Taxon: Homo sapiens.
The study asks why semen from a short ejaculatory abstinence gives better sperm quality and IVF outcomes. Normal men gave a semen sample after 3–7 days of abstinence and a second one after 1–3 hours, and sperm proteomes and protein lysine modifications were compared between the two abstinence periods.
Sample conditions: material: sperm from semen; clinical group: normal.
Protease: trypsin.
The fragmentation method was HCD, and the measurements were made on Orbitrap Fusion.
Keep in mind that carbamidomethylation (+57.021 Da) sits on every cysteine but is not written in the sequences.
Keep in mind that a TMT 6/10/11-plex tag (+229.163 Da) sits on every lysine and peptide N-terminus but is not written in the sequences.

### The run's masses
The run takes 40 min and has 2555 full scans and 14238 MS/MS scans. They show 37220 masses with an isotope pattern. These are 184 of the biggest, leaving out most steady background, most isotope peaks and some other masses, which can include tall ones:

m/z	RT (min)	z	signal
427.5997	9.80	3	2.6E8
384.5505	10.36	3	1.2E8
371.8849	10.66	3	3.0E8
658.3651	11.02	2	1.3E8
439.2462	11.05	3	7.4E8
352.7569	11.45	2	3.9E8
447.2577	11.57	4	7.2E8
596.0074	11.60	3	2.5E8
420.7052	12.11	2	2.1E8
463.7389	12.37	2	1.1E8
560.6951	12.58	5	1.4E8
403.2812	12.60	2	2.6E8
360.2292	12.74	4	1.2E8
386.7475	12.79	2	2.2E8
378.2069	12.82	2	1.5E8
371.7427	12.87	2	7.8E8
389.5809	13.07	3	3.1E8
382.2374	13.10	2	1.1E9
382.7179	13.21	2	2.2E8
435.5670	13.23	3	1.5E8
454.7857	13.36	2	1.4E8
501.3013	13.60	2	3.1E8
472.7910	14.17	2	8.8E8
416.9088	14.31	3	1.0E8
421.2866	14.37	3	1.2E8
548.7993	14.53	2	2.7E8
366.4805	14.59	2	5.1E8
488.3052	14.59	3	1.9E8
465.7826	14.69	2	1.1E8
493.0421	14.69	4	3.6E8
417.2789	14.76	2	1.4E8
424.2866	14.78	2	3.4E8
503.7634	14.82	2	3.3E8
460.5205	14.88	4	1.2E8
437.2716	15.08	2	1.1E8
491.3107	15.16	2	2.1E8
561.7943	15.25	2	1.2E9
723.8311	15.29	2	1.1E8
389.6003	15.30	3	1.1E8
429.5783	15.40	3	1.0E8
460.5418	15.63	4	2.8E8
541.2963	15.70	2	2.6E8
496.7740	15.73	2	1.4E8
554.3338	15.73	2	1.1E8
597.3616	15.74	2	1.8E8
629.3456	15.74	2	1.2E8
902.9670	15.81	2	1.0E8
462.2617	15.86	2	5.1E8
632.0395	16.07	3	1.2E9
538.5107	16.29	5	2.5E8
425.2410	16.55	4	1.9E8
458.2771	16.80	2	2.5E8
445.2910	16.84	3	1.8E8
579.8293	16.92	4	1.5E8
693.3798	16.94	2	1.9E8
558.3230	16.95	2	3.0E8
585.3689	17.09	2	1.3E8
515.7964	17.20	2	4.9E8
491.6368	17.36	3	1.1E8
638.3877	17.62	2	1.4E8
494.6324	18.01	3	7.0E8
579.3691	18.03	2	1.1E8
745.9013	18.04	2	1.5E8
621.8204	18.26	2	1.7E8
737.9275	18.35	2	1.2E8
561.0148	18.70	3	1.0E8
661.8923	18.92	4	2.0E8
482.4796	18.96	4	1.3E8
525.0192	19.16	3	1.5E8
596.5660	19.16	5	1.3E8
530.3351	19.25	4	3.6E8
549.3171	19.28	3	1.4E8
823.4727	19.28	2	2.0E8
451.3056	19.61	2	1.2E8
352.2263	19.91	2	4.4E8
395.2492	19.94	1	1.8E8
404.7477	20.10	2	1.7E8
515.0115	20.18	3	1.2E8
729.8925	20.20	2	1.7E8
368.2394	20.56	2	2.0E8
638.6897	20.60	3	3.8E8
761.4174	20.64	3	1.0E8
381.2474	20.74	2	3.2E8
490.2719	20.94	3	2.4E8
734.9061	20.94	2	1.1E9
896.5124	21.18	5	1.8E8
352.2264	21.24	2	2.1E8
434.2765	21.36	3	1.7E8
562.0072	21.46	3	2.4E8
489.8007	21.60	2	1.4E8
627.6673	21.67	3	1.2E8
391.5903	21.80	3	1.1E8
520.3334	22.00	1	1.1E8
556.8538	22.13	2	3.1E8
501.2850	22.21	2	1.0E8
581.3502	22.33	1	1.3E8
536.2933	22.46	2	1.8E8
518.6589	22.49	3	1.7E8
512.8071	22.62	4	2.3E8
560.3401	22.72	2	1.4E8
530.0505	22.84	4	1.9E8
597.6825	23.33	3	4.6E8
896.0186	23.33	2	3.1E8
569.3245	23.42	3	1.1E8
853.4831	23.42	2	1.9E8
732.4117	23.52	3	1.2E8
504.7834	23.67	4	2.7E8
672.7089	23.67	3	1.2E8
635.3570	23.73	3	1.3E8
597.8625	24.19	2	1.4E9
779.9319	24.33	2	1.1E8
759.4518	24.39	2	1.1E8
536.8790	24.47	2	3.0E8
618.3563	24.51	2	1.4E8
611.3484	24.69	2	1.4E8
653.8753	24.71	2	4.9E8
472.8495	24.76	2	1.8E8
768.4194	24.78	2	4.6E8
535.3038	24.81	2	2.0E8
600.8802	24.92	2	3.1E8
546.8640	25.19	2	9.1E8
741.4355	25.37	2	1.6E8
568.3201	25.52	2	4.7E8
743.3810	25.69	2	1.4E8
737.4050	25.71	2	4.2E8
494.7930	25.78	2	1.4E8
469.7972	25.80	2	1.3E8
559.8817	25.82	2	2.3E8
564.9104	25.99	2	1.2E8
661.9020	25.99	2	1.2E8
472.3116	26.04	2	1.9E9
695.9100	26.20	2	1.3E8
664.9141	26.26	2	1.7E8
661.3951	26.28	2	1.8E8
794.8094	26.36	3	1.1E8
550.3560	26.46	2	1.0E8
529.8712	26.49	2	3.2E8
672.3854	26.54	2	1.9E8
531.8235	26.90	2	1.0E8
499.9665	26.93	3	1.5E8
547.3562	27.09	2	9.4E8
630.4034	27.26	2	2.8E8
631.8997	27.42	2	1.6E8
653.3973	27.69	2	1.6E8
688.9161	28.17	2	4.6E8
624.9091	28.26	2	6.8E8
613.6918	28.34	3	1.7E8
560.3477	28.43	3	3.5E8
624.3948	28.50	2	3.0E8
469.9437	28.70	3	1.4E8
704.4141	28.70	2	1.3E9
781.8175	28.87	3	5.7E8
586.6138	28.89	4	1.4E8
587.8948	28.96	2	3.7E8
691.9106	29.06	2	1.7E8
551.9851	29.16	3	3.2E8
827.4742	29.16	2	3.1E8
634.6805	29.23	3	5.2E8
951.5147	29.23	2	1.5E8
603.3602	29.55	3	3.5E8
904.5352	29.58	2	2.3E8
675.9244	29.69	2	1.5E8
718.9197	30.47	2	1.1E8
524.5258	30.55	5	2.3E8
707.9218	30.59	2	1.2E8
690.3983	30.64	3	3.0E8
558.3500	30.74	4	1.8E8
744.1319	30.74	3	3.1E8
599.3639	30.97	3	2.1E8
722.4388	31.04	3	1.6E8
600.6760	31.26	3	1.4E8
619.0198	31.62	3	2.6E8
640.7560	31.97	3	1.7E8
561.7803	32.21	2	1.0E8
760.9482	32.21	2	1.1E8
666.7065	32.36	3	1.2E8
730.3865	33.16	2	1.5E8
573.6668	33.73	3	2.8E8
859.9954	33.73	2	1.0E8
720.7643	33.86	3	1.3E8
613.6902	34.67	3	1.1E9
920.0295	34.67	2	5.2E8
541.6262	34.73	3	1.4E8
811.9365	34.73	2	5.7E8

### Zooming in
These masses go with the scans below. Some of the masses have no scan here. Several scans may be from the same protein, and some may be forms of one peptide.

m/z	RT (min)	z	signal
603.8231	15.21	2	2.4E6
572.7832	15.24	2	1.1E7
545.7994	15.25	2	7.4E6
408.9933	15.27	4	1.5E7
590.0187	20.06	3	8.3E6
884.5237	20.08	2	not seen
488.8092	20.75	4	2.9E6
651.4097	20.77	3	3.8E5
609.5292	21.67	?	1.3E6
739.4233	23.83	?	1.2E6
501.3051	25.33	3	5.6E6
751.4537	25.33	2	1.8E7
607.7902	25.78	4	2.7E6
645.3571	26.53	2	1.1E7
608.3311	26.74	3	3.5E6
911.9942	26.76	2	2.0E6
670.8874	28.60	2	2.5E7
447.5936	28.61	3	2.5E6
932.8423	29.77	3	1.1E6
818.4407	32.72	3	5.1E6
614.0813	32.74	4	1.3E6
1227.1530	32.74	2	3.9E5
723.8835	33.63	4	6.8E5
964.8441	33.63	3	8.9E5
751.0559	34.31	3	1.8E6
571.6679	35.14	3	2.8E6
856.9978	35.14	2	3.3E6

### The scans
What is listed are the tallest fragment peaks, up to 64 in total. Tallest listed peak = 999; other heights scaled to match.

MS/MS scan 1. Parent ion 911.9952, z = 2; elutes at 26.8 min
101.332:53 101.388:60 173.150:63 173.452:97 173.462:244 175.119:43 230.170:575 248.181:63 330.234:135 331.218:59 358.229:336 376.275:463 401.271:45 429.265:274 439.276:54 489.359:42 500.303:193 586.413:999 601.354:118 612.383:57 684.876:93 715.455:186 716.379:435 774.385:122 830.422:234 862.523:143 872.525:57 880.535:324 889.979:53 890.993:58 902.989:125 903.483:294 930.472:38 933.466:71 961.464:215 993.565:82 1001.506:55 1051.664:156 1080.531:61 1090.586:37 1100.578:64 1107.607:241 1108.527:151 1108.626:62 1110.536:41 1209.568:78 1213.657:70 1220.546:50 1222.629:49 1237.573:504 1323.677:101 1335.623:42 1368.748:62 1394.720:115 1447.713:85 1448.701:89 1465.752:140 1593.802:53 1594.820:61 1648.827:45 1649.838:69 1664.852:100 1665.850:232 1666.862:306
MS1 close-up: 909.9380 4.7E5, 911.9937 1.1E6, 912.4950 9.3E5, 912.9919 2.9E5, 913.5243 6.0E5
Ion assignments:
y3	586.413
intact tag	230.170
b9	1237.573
y1	376.275
b5	716.379
b1	358.229
prec-NH3++	903.483
b2	429.265
y7	1107.607
b6	830.422
b7	961.464
b3	500.303
y4	715.455
b8	1108.527
y5	862.523
y11	1465.752
a1	330.234
prec-H2O++	902.989
b4	601.354
y10	1394.720
y9	1323.677
b11	1447.713
y6	993.565
a7	933.466
a8	1080.531
b9-NH3	1220.546
y8	1222.629
a2	401.271
y2	489.359
y7-NH3	1090.586
Possible identities:
  QAATDNMFEPLK (high)

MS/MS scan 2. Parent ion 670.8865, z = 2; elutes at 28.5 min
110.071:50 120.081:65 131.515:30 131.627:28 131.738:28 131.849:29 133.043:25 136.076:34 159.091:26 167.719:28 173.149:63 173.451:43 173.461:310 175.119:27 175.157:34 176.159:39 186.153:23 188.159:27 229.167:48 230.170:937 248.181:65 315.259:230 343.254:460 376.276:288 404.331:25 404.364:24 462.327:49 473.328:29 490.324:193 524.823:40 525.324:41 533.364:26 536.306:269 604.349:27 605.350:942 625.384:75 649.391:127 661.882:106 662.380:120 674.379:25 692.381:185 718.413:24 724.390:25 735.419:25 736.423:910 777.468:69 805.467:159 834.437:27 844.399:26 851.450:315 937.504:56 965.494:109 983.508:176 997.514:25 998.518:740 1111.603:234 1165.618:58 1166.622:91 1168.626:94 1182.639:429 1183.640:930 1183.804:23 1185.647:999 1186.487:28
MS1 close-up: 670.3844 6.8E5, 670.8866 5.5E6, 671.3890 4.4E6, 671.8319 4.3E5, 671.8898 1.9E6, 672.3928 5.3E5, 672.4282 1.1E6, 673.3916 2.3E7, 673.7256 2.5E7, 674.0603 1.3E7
Ion assignments:
b3	605.350
intact tag	230.170
y4	736.423
y6	998.518
b1	343.254
y5	851.450
y1	376.276
y2	536.306
a1	315.259
b2	490.324
b4	692.381
b5	805.467
y3	649.391
prec-H2O++ isotope	662.380
b6	965.494
prec-H2O++	661.882
a5	777.468
imm. F	120.081
a6	937.504
a2	462.327
imm. C(cam)	133.043
y4-H2O	718.413
Possible identities:
  LFDSLCK (high)

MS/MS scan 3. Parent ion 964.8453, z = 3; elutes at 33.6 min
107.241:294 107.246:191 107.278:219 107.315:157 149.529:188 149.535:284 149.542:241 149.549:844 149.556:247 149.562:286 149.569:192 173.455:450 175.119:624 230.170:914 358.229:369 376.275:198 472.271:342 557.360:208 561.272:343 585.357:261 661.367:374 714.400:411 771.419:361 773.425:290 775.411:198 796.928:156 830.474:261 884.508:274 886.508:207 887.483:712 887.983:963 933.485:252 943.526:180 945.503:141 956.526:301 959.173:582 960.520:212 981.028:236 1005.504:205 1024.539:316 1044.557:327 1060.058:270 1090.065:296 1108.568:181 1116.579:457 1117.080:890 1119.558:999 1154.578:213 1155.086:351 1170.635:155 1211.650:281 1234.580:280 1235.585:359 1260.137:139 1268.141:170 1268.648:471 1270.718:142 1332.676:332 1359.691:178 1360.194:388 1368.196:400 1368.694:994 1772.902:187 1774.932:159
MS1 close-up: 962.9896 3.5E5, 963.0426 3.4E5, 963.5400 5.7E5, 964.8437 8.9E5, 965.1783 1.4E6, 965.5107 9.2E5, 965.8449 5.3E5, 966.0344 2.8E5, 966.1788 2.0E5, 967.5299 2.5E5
Ion assignments:
y9	1119.558
b12++ isotope	887.983
intact tag	230.170
b16++ isotope	1117.080
b12++	887.483
y1	175.119
prec-NH3+++	959.173
y20++ isotope	1268.648
b16++	1116.579
b4	714.400
b20++ isotope	1360.194
y5	661.367
b1	358.229
b5	771.419
y10 isotope	1235.585
y18++ isotope	1155.086
b2	472.271
y17++	1090.065
y10	1234.580
b6	884.508
b3	585.357
y8	933.485
y18++	1154.578
a3	557.360
y6	775.411
b20++	1359.691
y20++	1268.141
b9	1170.635
Possible identities:
  QNIEGISQAMKDWSANPLFER (high)

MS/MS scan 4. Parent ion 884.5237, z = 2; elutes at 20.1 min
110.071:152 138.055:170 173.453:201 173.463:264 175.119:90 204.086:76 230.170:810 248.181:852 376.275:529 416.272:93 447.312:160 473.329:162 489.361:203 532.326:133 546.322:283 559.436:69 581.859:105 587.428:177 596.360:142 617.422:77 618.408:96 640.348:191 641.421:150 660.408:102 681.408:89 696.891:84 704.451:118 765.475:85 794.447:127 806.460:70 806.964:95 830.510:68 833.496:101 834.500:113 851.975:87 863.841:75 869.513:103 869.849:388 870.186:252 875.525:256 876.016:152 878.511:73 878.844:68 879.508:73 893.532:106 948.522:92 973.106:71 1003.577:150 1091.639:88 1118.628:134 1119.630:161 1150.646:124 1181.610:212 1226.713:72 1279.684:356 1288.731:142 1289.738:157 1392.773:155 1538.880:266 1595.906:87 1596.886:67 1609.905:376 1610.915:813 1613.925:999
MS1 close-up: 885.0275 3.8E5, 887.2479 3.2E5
Ion assignments:
intact tag	230.170
y1	376.275
b6	1279.684
b3	875.525
y7	1181.610
y2	489.361
b6++	640.348
b1	587.428
b7	1392.773
prec-NH3++	876.016
b4	1003.577
b5	1150.646
y5	893.532
y3	618.408
y4	765.475
b7++	696.891
a1	559.436
Possible identities:
  KCQQFELK (high)

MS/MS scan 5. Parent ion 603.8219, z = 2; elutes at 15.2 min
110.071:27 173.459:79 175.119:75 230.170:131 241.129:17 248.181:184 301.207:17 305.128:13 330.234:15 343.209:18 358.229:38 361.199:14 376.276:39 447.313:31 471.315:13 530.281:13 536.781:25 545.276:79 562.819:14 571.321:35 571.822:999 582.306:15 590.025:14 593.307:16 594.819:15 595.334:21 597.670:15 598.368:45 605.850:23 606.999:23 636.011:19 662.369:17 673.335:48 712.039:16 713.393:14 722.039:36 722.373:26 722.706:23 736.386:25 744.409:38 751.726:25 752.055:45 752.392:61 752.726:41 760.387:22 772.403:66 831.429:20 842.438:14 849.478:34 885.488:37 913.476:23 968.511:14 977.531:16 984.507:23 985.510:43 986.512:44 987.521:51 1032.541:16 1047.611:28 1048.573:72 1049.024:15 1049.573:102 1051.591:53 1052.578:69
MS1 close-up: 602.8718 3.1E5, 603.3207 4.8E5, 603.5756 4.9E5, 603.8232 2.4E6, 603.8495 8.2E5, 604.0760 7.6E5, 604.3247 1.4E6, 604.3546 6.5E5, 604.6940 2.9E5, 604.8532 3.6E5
Ion assignments:
prec-CH4SO++	571.822
intact tag	230.170
b3	545.276
y1	175.119
b5	772.403
b4	673.335
y5-CH4SO	598.368
a5	744.409
b6	885.488
y5	662.369
b1	301.207
prec-H2O++	594.819
y6-CH4SO	713.393
y7-CH4SO	842.438
y2-NH3	305.128
Possible identities:
  AEDQVLM(ox)R (fairly high)

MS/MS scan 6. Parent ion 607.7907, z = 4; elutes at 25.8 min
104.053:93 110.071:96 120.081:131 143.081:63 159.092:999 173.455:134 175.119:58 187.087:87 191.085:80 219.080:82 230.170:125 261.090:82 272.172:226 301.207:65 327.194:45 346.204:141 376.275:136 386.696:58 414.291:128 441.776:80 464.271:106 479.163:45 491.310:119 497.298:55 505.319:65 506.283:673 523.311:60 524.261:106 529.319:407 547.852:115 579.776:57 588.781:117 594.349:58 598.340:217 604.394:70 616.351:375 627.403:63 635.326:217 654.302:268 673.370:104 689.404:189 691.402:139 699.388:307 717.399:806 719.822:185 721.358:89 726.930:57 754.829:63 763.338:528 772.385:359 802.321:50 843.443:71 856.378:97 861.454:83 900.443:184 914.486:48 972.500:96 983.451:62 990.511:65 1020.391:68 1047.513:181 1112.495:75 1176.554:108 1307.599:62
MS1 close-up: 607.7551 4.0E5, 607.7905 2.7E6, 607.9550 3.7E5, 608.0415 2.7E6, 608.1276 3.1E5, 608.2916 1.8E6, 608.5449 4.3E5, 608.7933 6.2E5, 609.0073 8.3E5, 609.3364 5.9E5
Ion assignments:
imm. W	159.092
b5	717.399
y4	506.283
y12++	763.338
b3	529.319
b4	616.351
y6	772.385
b5-H2O	699.388
y10++	654.302
y2	272.172
b4-H2O	598.340
y5	635.326
a5	689.404
y11++	719.822
y7	900.443
y8	1047.513
imm. F	120.081
b2	414.291
intact tag	230.170
y9++	588.781
y9	1176.554
y8++	524.261
y13++	856.378
imm. H	110.071
b7-H2O	972.500
imm. M	104.053
int. SM	219.080
int. ME	261.090
int. SM-CO	191.085
b7	990.511
b1	301.207
y12-NH3++	754.829
y10	1307.599
y1	175.119
y6++	386.696
y9-H2O++	579.776
int. SMME	479.163
Possible identities:
  ALDSTWSMMEFQHEPHPR (high)

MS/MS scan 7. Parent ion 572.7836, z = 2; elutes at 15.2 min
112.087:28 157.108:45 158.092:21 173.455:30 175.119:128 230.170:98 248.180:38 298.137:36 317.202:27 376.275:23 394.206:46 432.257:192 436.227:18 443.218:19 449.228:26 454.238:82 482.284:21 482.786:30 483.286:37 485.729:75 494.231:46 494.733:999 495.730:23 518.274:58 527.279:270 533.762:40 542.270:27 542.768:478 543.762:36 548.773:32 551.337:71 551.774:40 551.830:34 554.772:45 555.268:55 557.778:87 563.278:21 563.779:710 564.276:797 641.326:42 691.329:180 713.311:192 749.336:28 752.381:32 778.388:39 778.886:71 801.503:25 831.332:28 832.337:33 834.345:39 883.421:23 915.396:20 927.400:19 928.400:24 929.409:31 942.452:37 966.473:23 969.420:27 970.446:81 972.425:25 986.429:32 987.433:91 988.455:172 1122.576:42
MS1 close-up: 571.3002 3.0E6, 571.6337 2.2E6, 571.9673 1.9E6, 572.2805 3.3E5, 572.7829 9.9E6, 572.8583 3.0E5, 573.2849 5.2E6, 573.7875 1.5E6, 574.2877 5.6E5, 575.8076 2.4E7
Ion assignments:
prec-NH3++	564.276
prec-H2O++	563.779
y1	175.119
intact tag	230.170
b7	970.446
b3	518.274
y1-H2O	157.108
a7	942.452
b5	752.381
imm. R-NH3	112.087
b1	317.202
b6	883.421
y1-NH3	158.092
Possible identities:
  SNSSFMSR (low)

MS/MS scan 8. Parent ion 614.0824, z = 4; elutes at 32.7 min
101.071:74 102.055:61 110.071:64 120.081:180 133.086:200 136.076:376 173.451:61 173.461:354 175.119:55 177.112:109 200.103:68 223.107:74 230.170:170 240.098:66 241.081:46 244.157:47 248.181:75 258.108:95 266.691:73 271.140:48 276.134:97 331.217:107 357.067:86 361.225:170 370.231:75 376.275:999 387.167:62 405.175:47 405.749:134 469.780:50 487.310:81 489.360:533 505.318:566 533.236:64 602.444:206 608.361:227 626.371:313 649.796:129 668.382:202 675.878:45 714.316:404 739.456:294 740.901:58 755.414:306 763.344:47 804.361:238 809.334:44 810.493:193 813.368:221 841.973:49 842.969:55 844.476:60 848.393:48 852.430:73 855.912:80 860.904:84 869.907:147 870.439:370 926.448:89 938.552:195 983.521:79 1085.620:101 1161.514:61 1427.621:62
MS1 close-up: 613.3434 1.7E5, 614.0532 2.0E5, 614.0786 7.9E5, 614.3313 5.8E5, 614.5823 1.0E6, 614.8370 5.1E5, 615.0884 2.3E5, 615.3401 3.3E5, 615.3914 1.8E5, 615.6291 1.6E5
Ion assignments:
y1	376.275
y2	505.318
imm. Y	136.076
y5	870.439
b4	626.371
y4	755.414
b5	739.456
b4-H2O	608.361
y3	668.382
b7	938.552
b6	810.493
imm. F	120.081
intact tag	230.170
b1	331.217
b8	1085.620
int. QF	276.134
int. QE	258.108
y2-H2O	487.310
y6	983.521
imm. Q	101.071
y5-H2O	852.430
int. AQ	200.103
int. QE-H2O	240.098
int. QFQE	533.236
int. FQE-H2O	387.167
imm. E	102.055
int. FQE	405.175
y2-H2O++	244.157
Possible identities:
  TPPTLAQFQEQIDSYEK (high)

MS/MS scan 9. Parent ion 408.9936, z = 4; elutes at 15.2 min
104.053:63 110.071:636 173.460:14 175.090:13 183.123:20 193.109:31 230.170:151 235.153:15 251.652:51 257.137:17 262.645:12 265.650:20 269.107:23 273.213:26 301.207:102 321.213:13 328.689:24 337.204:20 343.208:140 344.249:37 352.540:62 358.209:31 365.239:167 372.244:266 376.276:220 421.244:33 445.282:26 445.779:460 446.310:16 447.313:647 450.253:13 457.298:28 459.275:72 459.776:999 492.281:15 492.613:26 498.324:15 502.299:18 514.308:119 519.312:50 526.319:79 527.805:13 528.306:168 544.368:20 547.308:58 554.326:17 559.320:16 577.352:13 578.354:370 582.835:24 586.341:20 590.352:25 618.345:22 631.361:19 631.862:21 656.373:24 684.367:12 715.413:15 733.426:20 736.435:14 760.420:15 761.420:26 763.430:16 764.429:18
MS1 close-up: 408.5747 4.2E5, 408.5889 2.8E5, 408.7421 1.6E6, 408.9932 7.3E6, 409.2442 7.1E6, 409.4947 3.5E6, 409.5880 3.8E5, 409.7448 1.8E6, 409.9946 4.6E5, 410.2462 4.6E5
Ion assignments: nothing assigned
Possible identities: no peptide assigned

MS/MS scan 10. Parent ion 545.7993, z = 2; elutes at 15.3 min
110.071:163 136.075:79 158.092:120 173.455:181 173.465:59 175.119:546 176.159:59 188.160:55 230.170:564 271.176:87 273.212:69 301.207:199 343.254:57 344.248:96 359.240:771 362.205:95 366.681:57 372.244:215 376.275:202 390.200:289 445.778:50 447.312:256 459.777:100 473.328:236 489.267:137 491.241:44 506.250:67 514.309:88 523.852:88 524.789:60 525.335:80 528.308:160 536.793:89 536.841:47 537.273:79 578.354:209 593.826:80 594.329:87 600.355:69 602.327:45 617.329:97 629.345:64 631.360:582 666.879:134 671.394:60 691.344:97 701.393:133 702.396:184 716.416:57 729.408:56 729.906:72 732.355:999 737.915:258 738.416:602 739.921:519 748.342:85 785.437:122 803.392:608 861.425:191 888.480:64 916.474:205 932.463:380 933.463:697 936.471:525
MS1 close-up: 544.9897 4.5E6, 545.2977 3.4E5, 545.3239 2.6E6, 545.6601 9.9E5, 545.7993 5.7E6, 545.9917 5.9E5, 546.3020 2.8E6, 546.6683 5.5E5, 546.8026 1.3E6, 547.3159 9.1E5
Ion assignments:
b4	732.355
y3	359.240
b5	803.392
intact tag	230.170
y1	175.119
b1	390.200
b6	916.474
b2	489.267
y6	701.393
y1-NH3	158.092
b3	617.329
a1	362.205
prec-H2O++	536.793
y2-NH3	271.176
a6	888.480
y5	602.327
Possible identities:
  CVQDAIR (high)

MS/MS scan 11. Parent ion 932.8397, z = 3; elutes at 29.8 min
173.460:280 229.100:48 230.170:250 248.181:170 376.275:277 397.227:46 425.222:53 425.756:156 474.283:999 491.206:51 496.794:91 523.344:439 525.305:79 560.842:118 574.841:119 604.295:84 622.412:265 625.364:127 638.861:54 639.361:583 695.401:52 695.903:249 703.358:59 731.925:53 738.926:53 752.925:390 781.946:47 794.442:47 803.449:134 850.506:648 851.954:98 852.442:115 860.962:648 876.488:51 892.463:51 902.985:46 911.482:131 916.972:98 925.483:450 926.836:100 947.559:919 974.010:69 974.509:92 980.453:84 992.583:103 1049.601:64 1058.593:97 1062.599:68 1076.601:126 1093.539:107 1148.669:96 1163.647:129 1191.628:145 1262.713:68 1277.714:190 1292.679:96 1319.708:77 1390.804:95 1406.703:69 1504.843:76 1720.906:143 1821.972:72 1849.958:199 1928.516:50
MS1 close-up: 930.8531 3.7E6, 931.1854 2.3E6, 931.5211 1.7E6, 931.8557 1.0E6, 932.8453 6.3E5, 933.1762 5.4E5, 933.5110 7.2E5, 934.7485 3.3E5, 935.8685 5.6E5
Ion assignments:
y6++	474.283
y6	947.559
y5	850.506
b11++	860.962
b7++	639.361
b12++	925.483
y2	523.344
b9++	752.925
y1	376.275
y3	622.412
intact tag	230.170
b8++	695.903
b12	1849.958
b7	1277.714
y5++	425.756
y8	1191.628
b11	1720.906
b10++	803.449
y7	1076.601
b6++	574.841
b11-NH3++	852.442
b4	992.583
prec-H2O+++	926.836
b11-H2O++	851.954
b12-NH3++	916.972
y7-H2O	1058.593
b6	1148.669
y9	1292.679
b8	1390.804
b13++ isotope	974.509
b4++	496.794
b5++	525.305
b9	1504.843
a12	1821.972
b13++	974.010
b5	1049.601
int. PPMV	425.222
int. PM	229.100
b10-H2O++	794.442
Possible identities:
  EKFEGVELNTDEPPMVFK (fairly high)

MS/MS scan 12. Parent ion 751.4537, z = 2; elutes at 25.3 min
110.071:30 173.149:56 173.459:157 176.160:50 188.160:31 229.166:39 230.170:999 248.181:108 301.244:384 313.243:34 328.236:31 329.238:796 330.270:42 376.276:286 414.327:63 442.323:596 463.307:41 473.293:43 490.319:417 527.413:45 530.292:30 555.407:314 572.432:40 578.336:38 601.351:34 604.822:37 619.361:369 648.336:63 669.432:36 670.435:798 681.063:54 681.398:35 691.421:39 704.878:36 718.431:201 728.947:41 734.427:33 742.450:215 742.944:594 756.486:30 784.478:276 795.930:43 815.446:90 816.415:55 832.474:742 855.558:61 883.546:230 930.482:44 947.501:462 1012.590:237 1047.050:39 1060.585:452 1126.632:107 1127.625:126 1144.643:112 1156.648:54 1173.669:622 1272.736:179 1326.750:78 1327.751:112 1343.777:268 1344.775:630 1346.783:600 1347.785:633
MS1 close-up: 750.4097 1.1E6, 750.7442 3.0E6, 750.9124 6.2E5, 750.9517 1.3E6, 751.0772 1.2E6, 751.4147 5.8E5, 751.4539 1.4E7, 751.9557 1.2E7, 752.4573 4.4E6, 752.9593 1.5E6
Ion assignments:
intact tag	230.170
b4	670.435
b1	329.238
y5	832.474
y8	1173.669
b2	442.323
prec-NH3++	742.944
y6	947.501
y7	1060.585
y2	490.319
a1	301.244
y3	619.361
b3	555.407
y1	376.276
b5	784.478
b7	1012.590
b6	883.546
prec-H2O++	742.450
y4	718.431
b8	1126.632
y5-NH3	815.446
a2	414.327
y8-NH3	1156.648
a3	527.413
y6-NH3	930.482
y2-NH3	473.293
y8-H2O++	578.336
y3-H2O	601.351
a5	756.486
Possible identities:
  VLLDNVENK (high)

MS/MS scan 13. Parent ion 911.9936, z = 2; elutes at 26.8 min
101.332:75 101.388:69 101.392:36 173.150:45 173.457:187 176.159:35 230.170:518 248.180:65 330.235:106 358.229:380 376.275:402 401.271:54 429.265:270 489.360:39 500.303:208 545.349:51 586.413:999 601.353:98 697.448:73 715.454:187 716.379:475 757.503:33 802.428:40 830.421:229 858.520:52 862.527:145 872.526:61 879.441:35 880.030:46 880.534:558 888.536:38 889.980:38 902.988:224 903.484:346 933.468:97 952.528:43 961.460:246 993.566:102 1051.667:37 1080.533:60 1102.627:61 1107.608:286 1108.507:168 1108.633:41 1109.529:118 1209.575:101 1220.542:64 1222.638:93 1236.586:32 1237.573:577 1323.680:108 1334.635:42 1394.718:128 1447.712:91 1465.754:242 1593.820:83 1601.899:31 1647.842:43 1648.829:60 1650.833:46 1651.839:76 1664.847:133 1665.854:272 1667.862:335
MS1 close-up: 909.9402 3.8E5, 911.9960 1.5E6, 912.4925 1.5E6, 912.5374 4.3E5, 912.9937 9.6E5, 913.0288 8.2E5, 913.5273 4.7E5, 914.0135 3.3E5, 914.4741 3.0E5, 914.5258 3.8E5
The same precursor as scan 1 and at about the same time. The peaks in common include scan 1's y4, y5, y6, y7, y8, y9, y10 and y11.
Ion assignments:
y3	586.413
b9	1237.573
intact tag	230.170
b5	716.379
y1	376.275
b1	358.229
prec-NH3++	903.484
y7	1107.608
b2	429.265
b7	961.460
y11	1465.754
b6	830.421
prec-H2O++	902.988
b3	500.303
y4	715.454
y5	862.527
y10	1394.718
y9	1323.680
a1	330.235
y6	993.566
a9	1209.575
b4	601.353
a7	933.468
y8	1222.638
b11	1447.712
y4-H2O	697.448
b9-NH3	1220.542
a2	401.271
b10	1334.635
a6	802.428
y2	489.360
Possible identities:
  QAATDNMFEPLK (high)
Likely interfering peptide: TLTIVDTGIGM(ox)TK/2 at m/z 912.53, with b3 545.349, b5 757.503, b6 872.526, y7 952.528

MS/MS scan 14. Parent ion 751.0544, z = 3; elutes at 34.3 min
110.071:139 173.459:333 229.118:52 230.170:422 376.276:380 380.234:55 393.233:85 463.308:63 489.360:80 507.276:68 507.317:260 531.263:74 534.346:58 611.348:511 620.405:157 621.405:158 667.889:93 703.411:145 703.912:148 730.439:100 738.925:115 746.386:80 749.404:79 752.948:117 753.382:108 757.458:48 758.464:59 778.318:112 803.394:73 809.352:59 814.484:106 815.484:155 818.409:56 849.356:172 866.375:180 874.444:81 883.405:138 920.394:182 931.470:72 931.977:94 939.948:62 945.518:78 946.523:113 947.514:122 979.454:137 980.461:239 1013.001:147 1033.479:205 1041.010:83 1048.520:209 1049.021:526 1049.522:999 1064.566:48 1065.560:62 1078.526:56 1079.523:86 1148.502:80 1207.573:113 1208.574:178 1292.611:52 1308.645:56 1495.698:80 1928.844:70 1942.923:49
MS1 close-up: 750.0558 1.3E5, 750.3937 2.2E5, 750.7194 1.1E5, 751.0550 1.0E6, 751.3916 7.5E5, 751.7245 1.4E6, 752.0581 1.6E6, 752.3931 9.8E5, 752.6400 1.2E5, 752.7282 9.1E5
Ion assignments:
intact tag	230.170
y1	376.276
y2	507.317
b6	866.375
y3	620.405
imm. H	110.071
b7	979.454
b9	1207.573
y5	814.484
y6	945.518
b3	531.263
b5	809.352
b8	1078.526
y4	757.458
Possible identities:
  EGDYDGLVEVMGHLMK (high)

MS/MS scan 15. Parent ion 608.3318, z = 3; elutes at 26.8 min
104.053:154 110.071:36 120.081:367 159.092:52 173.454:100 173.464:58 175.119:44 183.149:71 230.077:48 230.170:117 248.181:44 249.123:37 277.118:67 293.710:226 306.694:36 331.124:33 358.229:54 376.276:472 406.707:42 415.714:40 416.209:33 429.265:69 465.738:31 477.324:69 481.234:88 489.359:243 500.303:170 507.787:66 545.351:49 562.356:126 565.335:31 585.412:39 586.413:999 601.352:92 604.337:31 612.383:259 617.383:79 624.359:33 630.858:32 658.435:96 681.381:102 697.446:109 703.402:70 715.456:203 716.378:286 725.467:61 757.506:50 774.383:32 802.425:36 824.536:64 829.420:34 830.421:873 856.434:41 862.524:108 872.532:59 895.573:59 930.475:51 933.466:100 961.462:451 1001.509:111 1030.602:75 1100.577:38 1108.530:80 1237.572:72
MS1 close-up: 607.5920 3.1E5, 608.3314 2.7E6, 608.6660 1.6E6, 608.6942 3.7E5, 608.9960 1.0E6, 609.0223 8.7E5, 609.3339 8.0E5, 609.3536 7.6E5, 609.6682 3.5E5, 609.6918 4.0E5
The same neutral mass as scan 13, in a different charge state and at about the same time. Shared peaks include scan 13's b6, b7, b9, y1, y2, y3, y4 and y5.
Ion assignments:
y3	586.413
b6	830.421
y1	376.276
b7	961.462
imm. F	120.081
b5	716.378
y2	489.359
y3++	293.710
y4	715.456
b3	500.303
imm. M	104.053
intact tag	230.170
y4-H2O	697.446
y5	862.524
a7	933.466
b4	601.352
b8	1108.530
b9	1237.572
b2	429.265
int. FE	277.118
b1	358.229
int. DN	230.077
int. FE-CO	249.123
a6	802.425
int. TDN	331.124
Possible identities:
  QAATDNMFEPLK (high)
Likely interfering peptide: TLTIVDTGIGM(ox)TK/3 at m/z 608.69, with y2 477.324, b3 545.351, y3 624.359, b4 658.435, y4 681.381, b5 757.506, b6 872.532, b8 1030.602

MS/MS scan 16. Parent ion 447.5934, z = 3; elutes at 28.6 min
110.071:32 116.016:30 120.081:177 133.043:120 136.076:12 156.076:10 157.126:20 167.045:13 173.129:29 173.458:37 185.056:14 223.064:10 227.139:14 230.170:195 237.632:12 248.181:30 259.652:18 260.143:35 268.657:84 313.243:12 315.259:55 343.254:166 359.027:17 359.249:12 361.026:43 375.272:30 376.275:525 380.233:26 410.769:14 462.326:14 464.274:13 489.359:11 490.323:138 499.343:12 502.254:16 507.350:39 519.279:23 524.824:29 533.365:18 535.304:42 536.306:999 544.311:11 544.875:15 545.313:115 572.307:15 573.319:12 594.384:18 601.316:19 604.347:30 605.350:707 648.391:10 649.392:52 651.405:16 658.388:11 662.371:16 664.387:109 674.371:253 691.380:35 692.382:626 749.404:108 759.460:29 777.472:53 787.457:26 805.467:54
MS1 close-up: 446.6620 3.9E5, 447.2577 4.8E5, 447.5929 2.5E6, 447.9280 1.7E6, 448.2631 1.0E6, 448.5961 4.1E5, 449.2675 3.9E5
The same neutral mass as scan 2, at another charge and at about the same time. Recurring here: scan 2's b1, b2, b3, b4, b5, y1, y2 and y3.
Ion assignments:
y2	536.306
b3	605.350
b4	692.382
y1	376.275
b4-H2O	674.371
intact tag	230.170
imm. F	120.081
b1	343.254
b2	490.323
imm. C(cam)	133.043
a4	664.387
y2++	268.657
a1	315.259
b5	805.467
a5	777.472
y3	649.392
y2-NH3++	260.143
b5-H2O	787.457
y2-NH3	519.279
a2	462.326
y1-NH3	359.249
Possible identities:
  LFDSLCK (high)

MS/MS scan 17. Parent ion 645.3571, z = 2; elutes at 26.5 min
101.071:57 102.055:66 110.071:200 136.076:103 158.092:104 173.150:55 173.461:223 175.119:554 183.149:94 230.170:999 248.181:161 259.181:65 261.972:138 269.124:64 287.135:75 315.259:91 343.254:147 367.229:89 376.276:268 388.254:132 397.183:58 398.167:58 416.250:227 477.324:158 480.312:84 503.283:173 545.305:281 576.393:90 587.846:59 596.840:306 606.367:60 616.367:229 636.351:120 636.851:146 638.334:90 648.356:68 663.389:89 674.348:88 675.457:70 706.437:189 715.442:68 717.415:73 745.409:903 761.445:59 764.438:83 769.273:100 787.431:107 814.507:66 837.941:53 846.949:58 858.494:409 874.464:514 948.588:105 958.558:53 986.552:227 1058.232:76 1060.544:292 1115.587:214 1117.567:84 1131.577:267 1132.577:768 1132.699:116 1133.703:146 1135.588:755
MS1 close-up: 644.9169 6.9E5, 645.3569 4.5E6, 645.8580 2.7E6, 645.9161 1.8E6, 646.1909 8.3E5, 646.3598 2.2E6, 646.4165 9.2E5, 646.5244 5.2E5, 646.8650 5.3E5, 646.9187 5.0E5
Ion assignments:
intact tag	230.170
b4	745.409
y1	175.119
y7	874.464
b5	858.494
y4	545.305
b3	616.367
b1	416.250
b6	986.552
b7	1115.587
b2	503.283
prec-H2O++ isotope	636.851
a1	388.254
prec-H2O++	636.351
y6	787.431
y1-NH3	158.092
y5	674.348
y2-NH3	287.135
a4	717.415
imm. E	102.055
imm. Q	101.071
a6	958.558
Possible identities:
  WSLELQER (high)

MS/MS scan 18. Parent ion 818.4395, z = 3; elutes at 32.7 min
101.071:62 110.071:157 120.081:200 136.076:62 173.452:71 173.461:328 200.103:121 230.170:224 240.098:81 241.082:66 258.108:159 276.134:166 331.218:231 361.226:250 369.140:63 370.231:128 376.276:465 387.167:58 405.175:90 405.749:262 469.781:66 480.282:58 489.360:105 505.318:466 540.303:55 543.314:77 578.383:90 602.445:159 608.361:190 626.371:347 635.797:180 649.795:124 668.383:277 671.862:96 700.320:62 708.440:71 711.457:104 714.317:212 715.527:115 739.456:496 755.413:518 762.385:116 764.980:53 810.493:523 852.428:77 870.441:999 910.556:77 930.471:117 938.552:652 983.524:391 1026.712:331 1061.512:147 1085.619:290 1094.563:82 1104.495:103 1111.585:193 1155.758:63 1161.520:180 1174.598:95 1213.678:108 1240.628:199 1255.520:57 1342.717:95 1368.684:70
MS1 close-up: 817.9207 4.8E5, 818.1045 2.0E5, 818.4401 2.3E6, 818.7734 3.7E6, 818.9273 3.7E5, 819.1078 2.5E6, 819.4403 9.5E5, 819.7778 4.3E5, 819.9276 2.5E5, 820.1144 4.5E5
The same neutral mass as scan 8, at another charge and at about the same time. The peaks in common include scan 8's b7, b8, y1, y2, y3, y4, y5 and y6.
Ion assignments:
y5	870.441
b7	938.552
b6	810.493
y4	755.413
b5	739.456
y2	505.318
y1	376.276
y6	983.524
b4	626.371
b8	1085.619
y3	668.383
b1	331.218
intact tag	230.170
imm. F	120.081
y8	1240.628
y7	1111.585
b4-H2O	608.361
int. QF	276.134
int. QE	258.108
int. AQ	200.103
b9	1213.678
a5	711.457
b10	1342.717
int. FQE	405.175
y7-NH3	1094.563
int. QE-H2O	240.098
a7	910.556
y5-H2O	852.428
y9	1368.684
imm. Q	101.071
imm. Y	136.076
int. FQE-H2O	387.167
int. PPTLA	480.282
Possible identities:
  TPPTLAQFQEQIDSYEK (high)

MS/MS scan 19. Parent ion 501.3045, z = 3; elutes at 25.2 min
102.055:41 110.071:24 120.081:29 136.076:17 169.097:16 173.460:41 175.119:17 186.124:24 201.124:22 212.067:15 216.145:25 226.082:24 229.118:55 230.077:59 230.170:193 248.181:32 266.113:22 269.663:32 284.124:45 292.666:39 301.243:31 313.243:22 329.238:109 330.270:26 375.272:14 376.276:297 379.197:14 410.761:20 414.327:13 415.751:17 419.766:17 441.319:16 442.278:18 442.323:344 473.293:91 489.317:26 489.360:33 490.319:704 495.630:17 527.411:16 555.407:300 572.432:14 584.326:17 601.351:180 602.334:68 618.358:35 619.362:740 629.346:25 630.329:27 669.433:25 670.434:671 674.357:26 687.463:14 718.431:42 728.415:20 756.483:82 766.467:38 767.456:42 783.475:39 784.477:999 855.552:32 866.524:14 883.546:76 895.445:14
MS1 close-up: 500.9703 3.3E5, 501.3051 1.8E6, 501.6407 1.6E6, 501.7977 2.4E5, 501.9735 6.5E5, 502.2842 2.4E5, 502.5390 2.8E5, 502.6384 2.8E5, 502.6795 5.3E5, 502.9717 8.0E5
The same neutral mass as scan 12, in a different charge state and at about the same time. The peaks in common include that scan's b3, b4, b5, b6, y1, y2, y3 and y4.
Ion assignments:
b5	784.477
y3	619.362
y2	490.319
b4	670.434
b2	442.323
b3	555.407
y1	376.276
intact tag	230.170
y3-H2O	601.351
b1	329.238
y2-NH3	473.293
a5	756.483
b6	883.546
y3-NH3	602.334
int. DN	230.077
int. LD	229.118
y4	718.431
b5-NH3	767.456
imm. E	102.055
b5-H2O	766.467
a6	855.552
a1	301.243
int. LD-CO	201.124
prec-NH3+++	495.630
a3	527.411
b6-NH3	866.524
a2	414.327
Possible identities:
  VLLDNVENK (high)

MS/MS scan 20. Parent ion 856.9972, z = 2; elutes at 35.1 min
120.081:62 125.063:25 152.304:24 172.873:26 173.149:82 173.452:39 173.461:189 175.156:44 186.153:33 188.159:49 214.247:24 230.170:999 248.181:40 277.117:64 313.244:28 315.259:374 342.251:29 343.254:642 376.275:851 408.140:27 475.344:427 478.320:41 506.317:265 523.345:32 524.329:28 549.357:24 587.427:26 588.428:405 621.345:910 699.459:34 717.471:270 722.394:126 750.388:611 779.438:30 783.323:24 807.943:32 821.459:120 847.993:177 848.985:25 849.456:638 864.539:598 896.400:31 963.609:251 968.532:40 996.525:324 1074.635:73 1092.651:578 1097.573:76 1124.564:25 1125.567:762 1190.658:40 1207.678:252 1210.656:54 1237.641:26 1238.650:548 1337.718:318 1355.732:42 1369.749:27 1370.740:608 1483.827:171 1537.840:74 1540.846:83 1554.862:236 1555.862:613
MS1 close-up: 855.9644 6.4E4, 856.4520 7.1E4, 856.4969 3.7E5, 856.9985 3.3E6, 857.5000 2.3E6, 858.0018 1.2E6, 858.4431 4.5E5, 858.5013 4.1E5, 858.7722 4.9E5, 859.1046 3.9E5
Ion assignments:
intact tag	230.170
b3	621.345
y1	376.275
b7	1125.567
b1	343.254
b5	849.456
b4	750.388
y9	1370.740
y5	864.539
y7	1092.651
b8	1238.650
y2	475.344
y3	588.428
a1	315.259
b6	996.525
b9	1337.718
y4	717.471
b2	506.317
y8	1207.678
y6	963.609
prec-H2O++	847.993
a4	722.394
a5	821.459
a7	1097.573
y7-H2O	1074.635
int. FE	277.117
imm. F	120.081
a8	1210.656
a2	478.320
a6	968.532
y8-NH3	1190.658
y4-H2O	699.459
int. YDE	408.140
Possible identities:
  IYDEVFELVK (high)

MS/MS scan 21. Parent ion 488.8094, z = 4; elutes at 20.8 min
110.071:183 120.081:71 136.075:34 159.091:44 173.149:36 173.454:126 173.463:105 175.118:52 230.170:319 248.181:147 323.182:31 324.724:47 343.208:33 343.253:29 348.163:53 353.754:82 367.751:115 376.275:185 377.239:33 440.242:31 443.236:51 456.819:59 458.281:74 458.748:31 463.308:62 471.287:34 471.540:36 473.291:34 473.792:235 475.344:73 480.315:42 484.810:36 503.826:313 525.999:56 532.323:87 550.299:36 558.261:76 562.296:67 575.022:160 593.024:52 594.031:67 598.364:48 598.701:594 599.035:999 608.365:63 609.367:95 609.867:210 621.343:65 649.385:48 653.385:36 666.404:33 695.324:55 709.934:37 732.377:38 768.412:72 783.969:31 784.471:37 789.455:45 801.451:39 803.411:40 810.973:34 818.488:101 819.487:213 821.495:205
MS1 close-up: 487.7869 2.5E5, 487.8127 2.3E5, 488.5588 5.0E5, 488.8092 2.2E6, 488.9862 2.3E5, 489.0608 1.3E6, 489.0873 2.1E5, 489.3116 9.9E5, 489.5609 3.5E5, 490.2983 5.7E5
Ion assignments:
intact tag	230.170
y4++	503.826
b4++	473.792
y6++	609.867
y1	376.275
b2++	367.751
imm. F	120.081
y2	463.308
y7+++	525.999
y3	649.385
imm. W	159.091
b1	377.239
Possible identities:
  FKPDKWSK (high)

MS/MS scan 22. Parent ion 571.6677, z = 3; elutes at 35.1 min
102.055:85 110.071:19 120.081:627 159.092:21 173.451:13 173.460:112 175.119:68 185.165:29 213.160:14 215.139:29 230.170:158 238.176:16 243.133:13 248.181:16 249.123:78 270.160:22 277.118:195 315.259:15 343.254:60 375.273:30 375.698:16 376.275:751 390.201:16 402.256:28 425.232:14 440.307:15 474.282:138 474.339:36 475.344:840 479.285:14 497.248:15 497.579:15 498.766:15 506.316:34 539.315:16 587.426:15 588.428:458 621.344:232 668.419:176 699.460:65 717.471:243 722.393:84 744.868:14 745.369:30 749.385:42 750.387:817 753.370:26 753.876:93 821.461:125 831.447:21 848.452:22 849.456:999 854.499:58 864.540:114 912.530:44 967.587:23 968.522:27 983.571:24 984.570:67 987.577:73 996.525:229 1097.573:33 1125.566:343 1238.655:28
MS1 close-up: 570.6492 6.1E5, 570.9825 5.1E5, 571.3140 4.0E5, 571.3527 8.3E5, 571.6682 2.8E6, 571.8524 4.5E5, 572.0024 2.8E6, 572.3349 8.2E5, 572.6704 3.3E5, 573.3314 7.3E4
Same neutral mass as scan 20, at another charge and at about the same time. The peaks in common include that scan's b6, b7, b8, y1, y2, y3, y4 and y5.
Ion assignments:
b5	849.456
y2	475.344
b4	750.387
y1	376.275
imm. F	120.081
y3	588.428
b7	1125.566
y4	717.471
b3	621.344
b6	996.525
int. FE	277.118
intact tag	230.170
a5	821.461
y5	864.540
imm. E	102.055
a4	722.393
int. FE-CO	249.123
y4-H2O	699.460
b1	343.254
b2	506.316
a7	1097.573
int. LV-CO	185.165
int. EL-CO	215.139
b8	1238.655
b5-H2O	831.447
y2++	238.176
int. FEL	390.201
a1	315.259
int. LV	213.160
int. EL	243.133
Possible identities:
  IYDEVFELVK (high)

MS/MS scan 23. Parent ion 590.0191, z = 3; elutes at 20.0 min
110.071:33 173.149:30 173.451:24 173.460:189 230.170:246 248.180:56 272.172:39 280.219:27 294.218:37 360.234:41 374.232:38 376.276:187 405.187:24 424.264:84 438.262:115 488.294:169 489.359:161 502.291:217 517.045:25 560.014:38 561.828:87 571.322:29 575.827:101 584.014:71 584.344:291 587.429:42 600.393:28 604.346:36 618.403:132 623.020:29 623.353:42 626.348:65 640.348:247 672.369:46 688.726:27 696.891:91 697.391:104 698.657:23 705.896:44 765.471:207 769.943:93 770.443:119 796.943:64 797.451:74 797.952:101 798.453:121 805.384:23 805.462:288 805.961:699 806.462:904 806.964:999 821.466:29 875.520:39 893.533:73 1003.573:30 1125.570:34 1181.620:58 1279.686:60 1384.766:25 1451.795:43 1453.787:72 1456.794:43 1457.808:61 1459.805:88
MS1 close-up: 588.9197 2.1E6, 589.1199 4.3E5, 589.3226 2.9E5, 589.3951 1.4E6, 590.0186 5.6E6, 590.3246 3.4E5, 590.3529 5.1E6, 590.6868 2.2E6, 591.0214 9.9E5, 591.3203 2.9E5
The same neutral mass as scan 4, in a different charge state and at about the same time. Shared peaks include scan 4's b6++, b7++, y1, y2, y3, y4, y5 and y7.
Ion assignments:
prec-NH3+++	584.344
b6++	640.348
intact tag	230.170
b4++	502.291
y4	765.471
y1	376.276
y2	489.359
y3	618.403
b3++	438.262
b7++ isotope	697.391
b5++	575.827
b7++	696.891
y5	893.533
prec-H2O+++	584.014
b6	1279.686
y7	1181.620
b1	587.429
b3	875.520
b2++	374.232
b1++	294.218
b4	1003.573
y3-H2O	600.393
Possible identities:
  KCQQFELK (high)

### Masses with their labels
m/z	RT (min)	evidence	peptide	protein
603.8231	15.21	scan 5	AEDQVLM(ox)R	DNAH17
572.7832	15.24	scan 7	SNSSFMSR (uncertain)	ESYT1, if the peptide is right
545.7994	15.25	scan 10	CVQDAIR	DNAH17
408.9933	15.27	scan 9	unknown	-
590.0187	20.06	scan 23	KCQQFELK	DNAH17
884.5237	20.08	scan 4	KCQQFELK	DNAH17
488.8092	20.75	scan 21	FKPDKWSK	DNAH17
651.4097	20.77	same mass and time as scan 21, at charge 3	FKPDKWSK	DNAH17
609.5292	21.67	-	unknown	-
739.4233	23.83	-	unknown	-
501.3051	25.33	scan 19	VLLDNVENK	USP7
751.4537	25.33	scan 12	VLLDNVENK	USP7
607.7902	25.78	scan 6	ALDSTWSMMEFQHEPHPR	DNAH17
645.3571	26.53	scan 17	WSLELQER	DNAH17
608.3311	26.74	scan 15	QAATDNMFEPLK	DNAH17
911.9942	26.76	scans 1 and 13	QAATDNMFEPLK	DNAH17
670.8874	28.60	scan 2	LFDSLCK	DNAH17
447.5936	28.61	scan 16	LFDSLCK	DNAH17
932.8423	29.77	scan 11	EKFEGVELNTDEPPMVFK	USP14
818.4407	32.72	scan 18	TPPTLAQFQEQIDSYEK	DNAH17
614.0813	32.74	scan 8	TPPTLAQFQEQIDSYEK	DNAH17
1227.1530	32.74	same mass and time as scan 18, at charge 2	TPPTLAQFQEQIDSYEK	DNAH17
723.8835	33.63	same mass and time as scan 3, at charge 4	QNIEGISQAMKDWSANPLFER	DNAH17
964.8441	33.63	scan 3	QNIEGISQAMKDWSANPLFER	DNAH17
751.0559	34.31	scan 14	EGDYDGLVEVMGHLMK	DNAH17
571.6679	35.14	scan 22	IYDEVFELVK	DNAH17
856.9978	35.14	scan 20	IYDEVFELVK	DNAH17

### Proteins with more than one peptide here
- Scans 1, 2, 3, 4, 5, 6, 8, 10, 13, 14, 15, 16, 17, 18, 20, 21, 22 and 23: 12 peptides of Dynein axonemal heavy chain 17 (DNAH17, Q9UFH2). These scans cover residues 22-29, 460-469, 591-598, 787-807, 1028-1044, 1116-1131, 1136-1147, 1203-1210, 1416-1433, 1609-1615, 1918-1924 and 2042-2049 of its 4462 residues.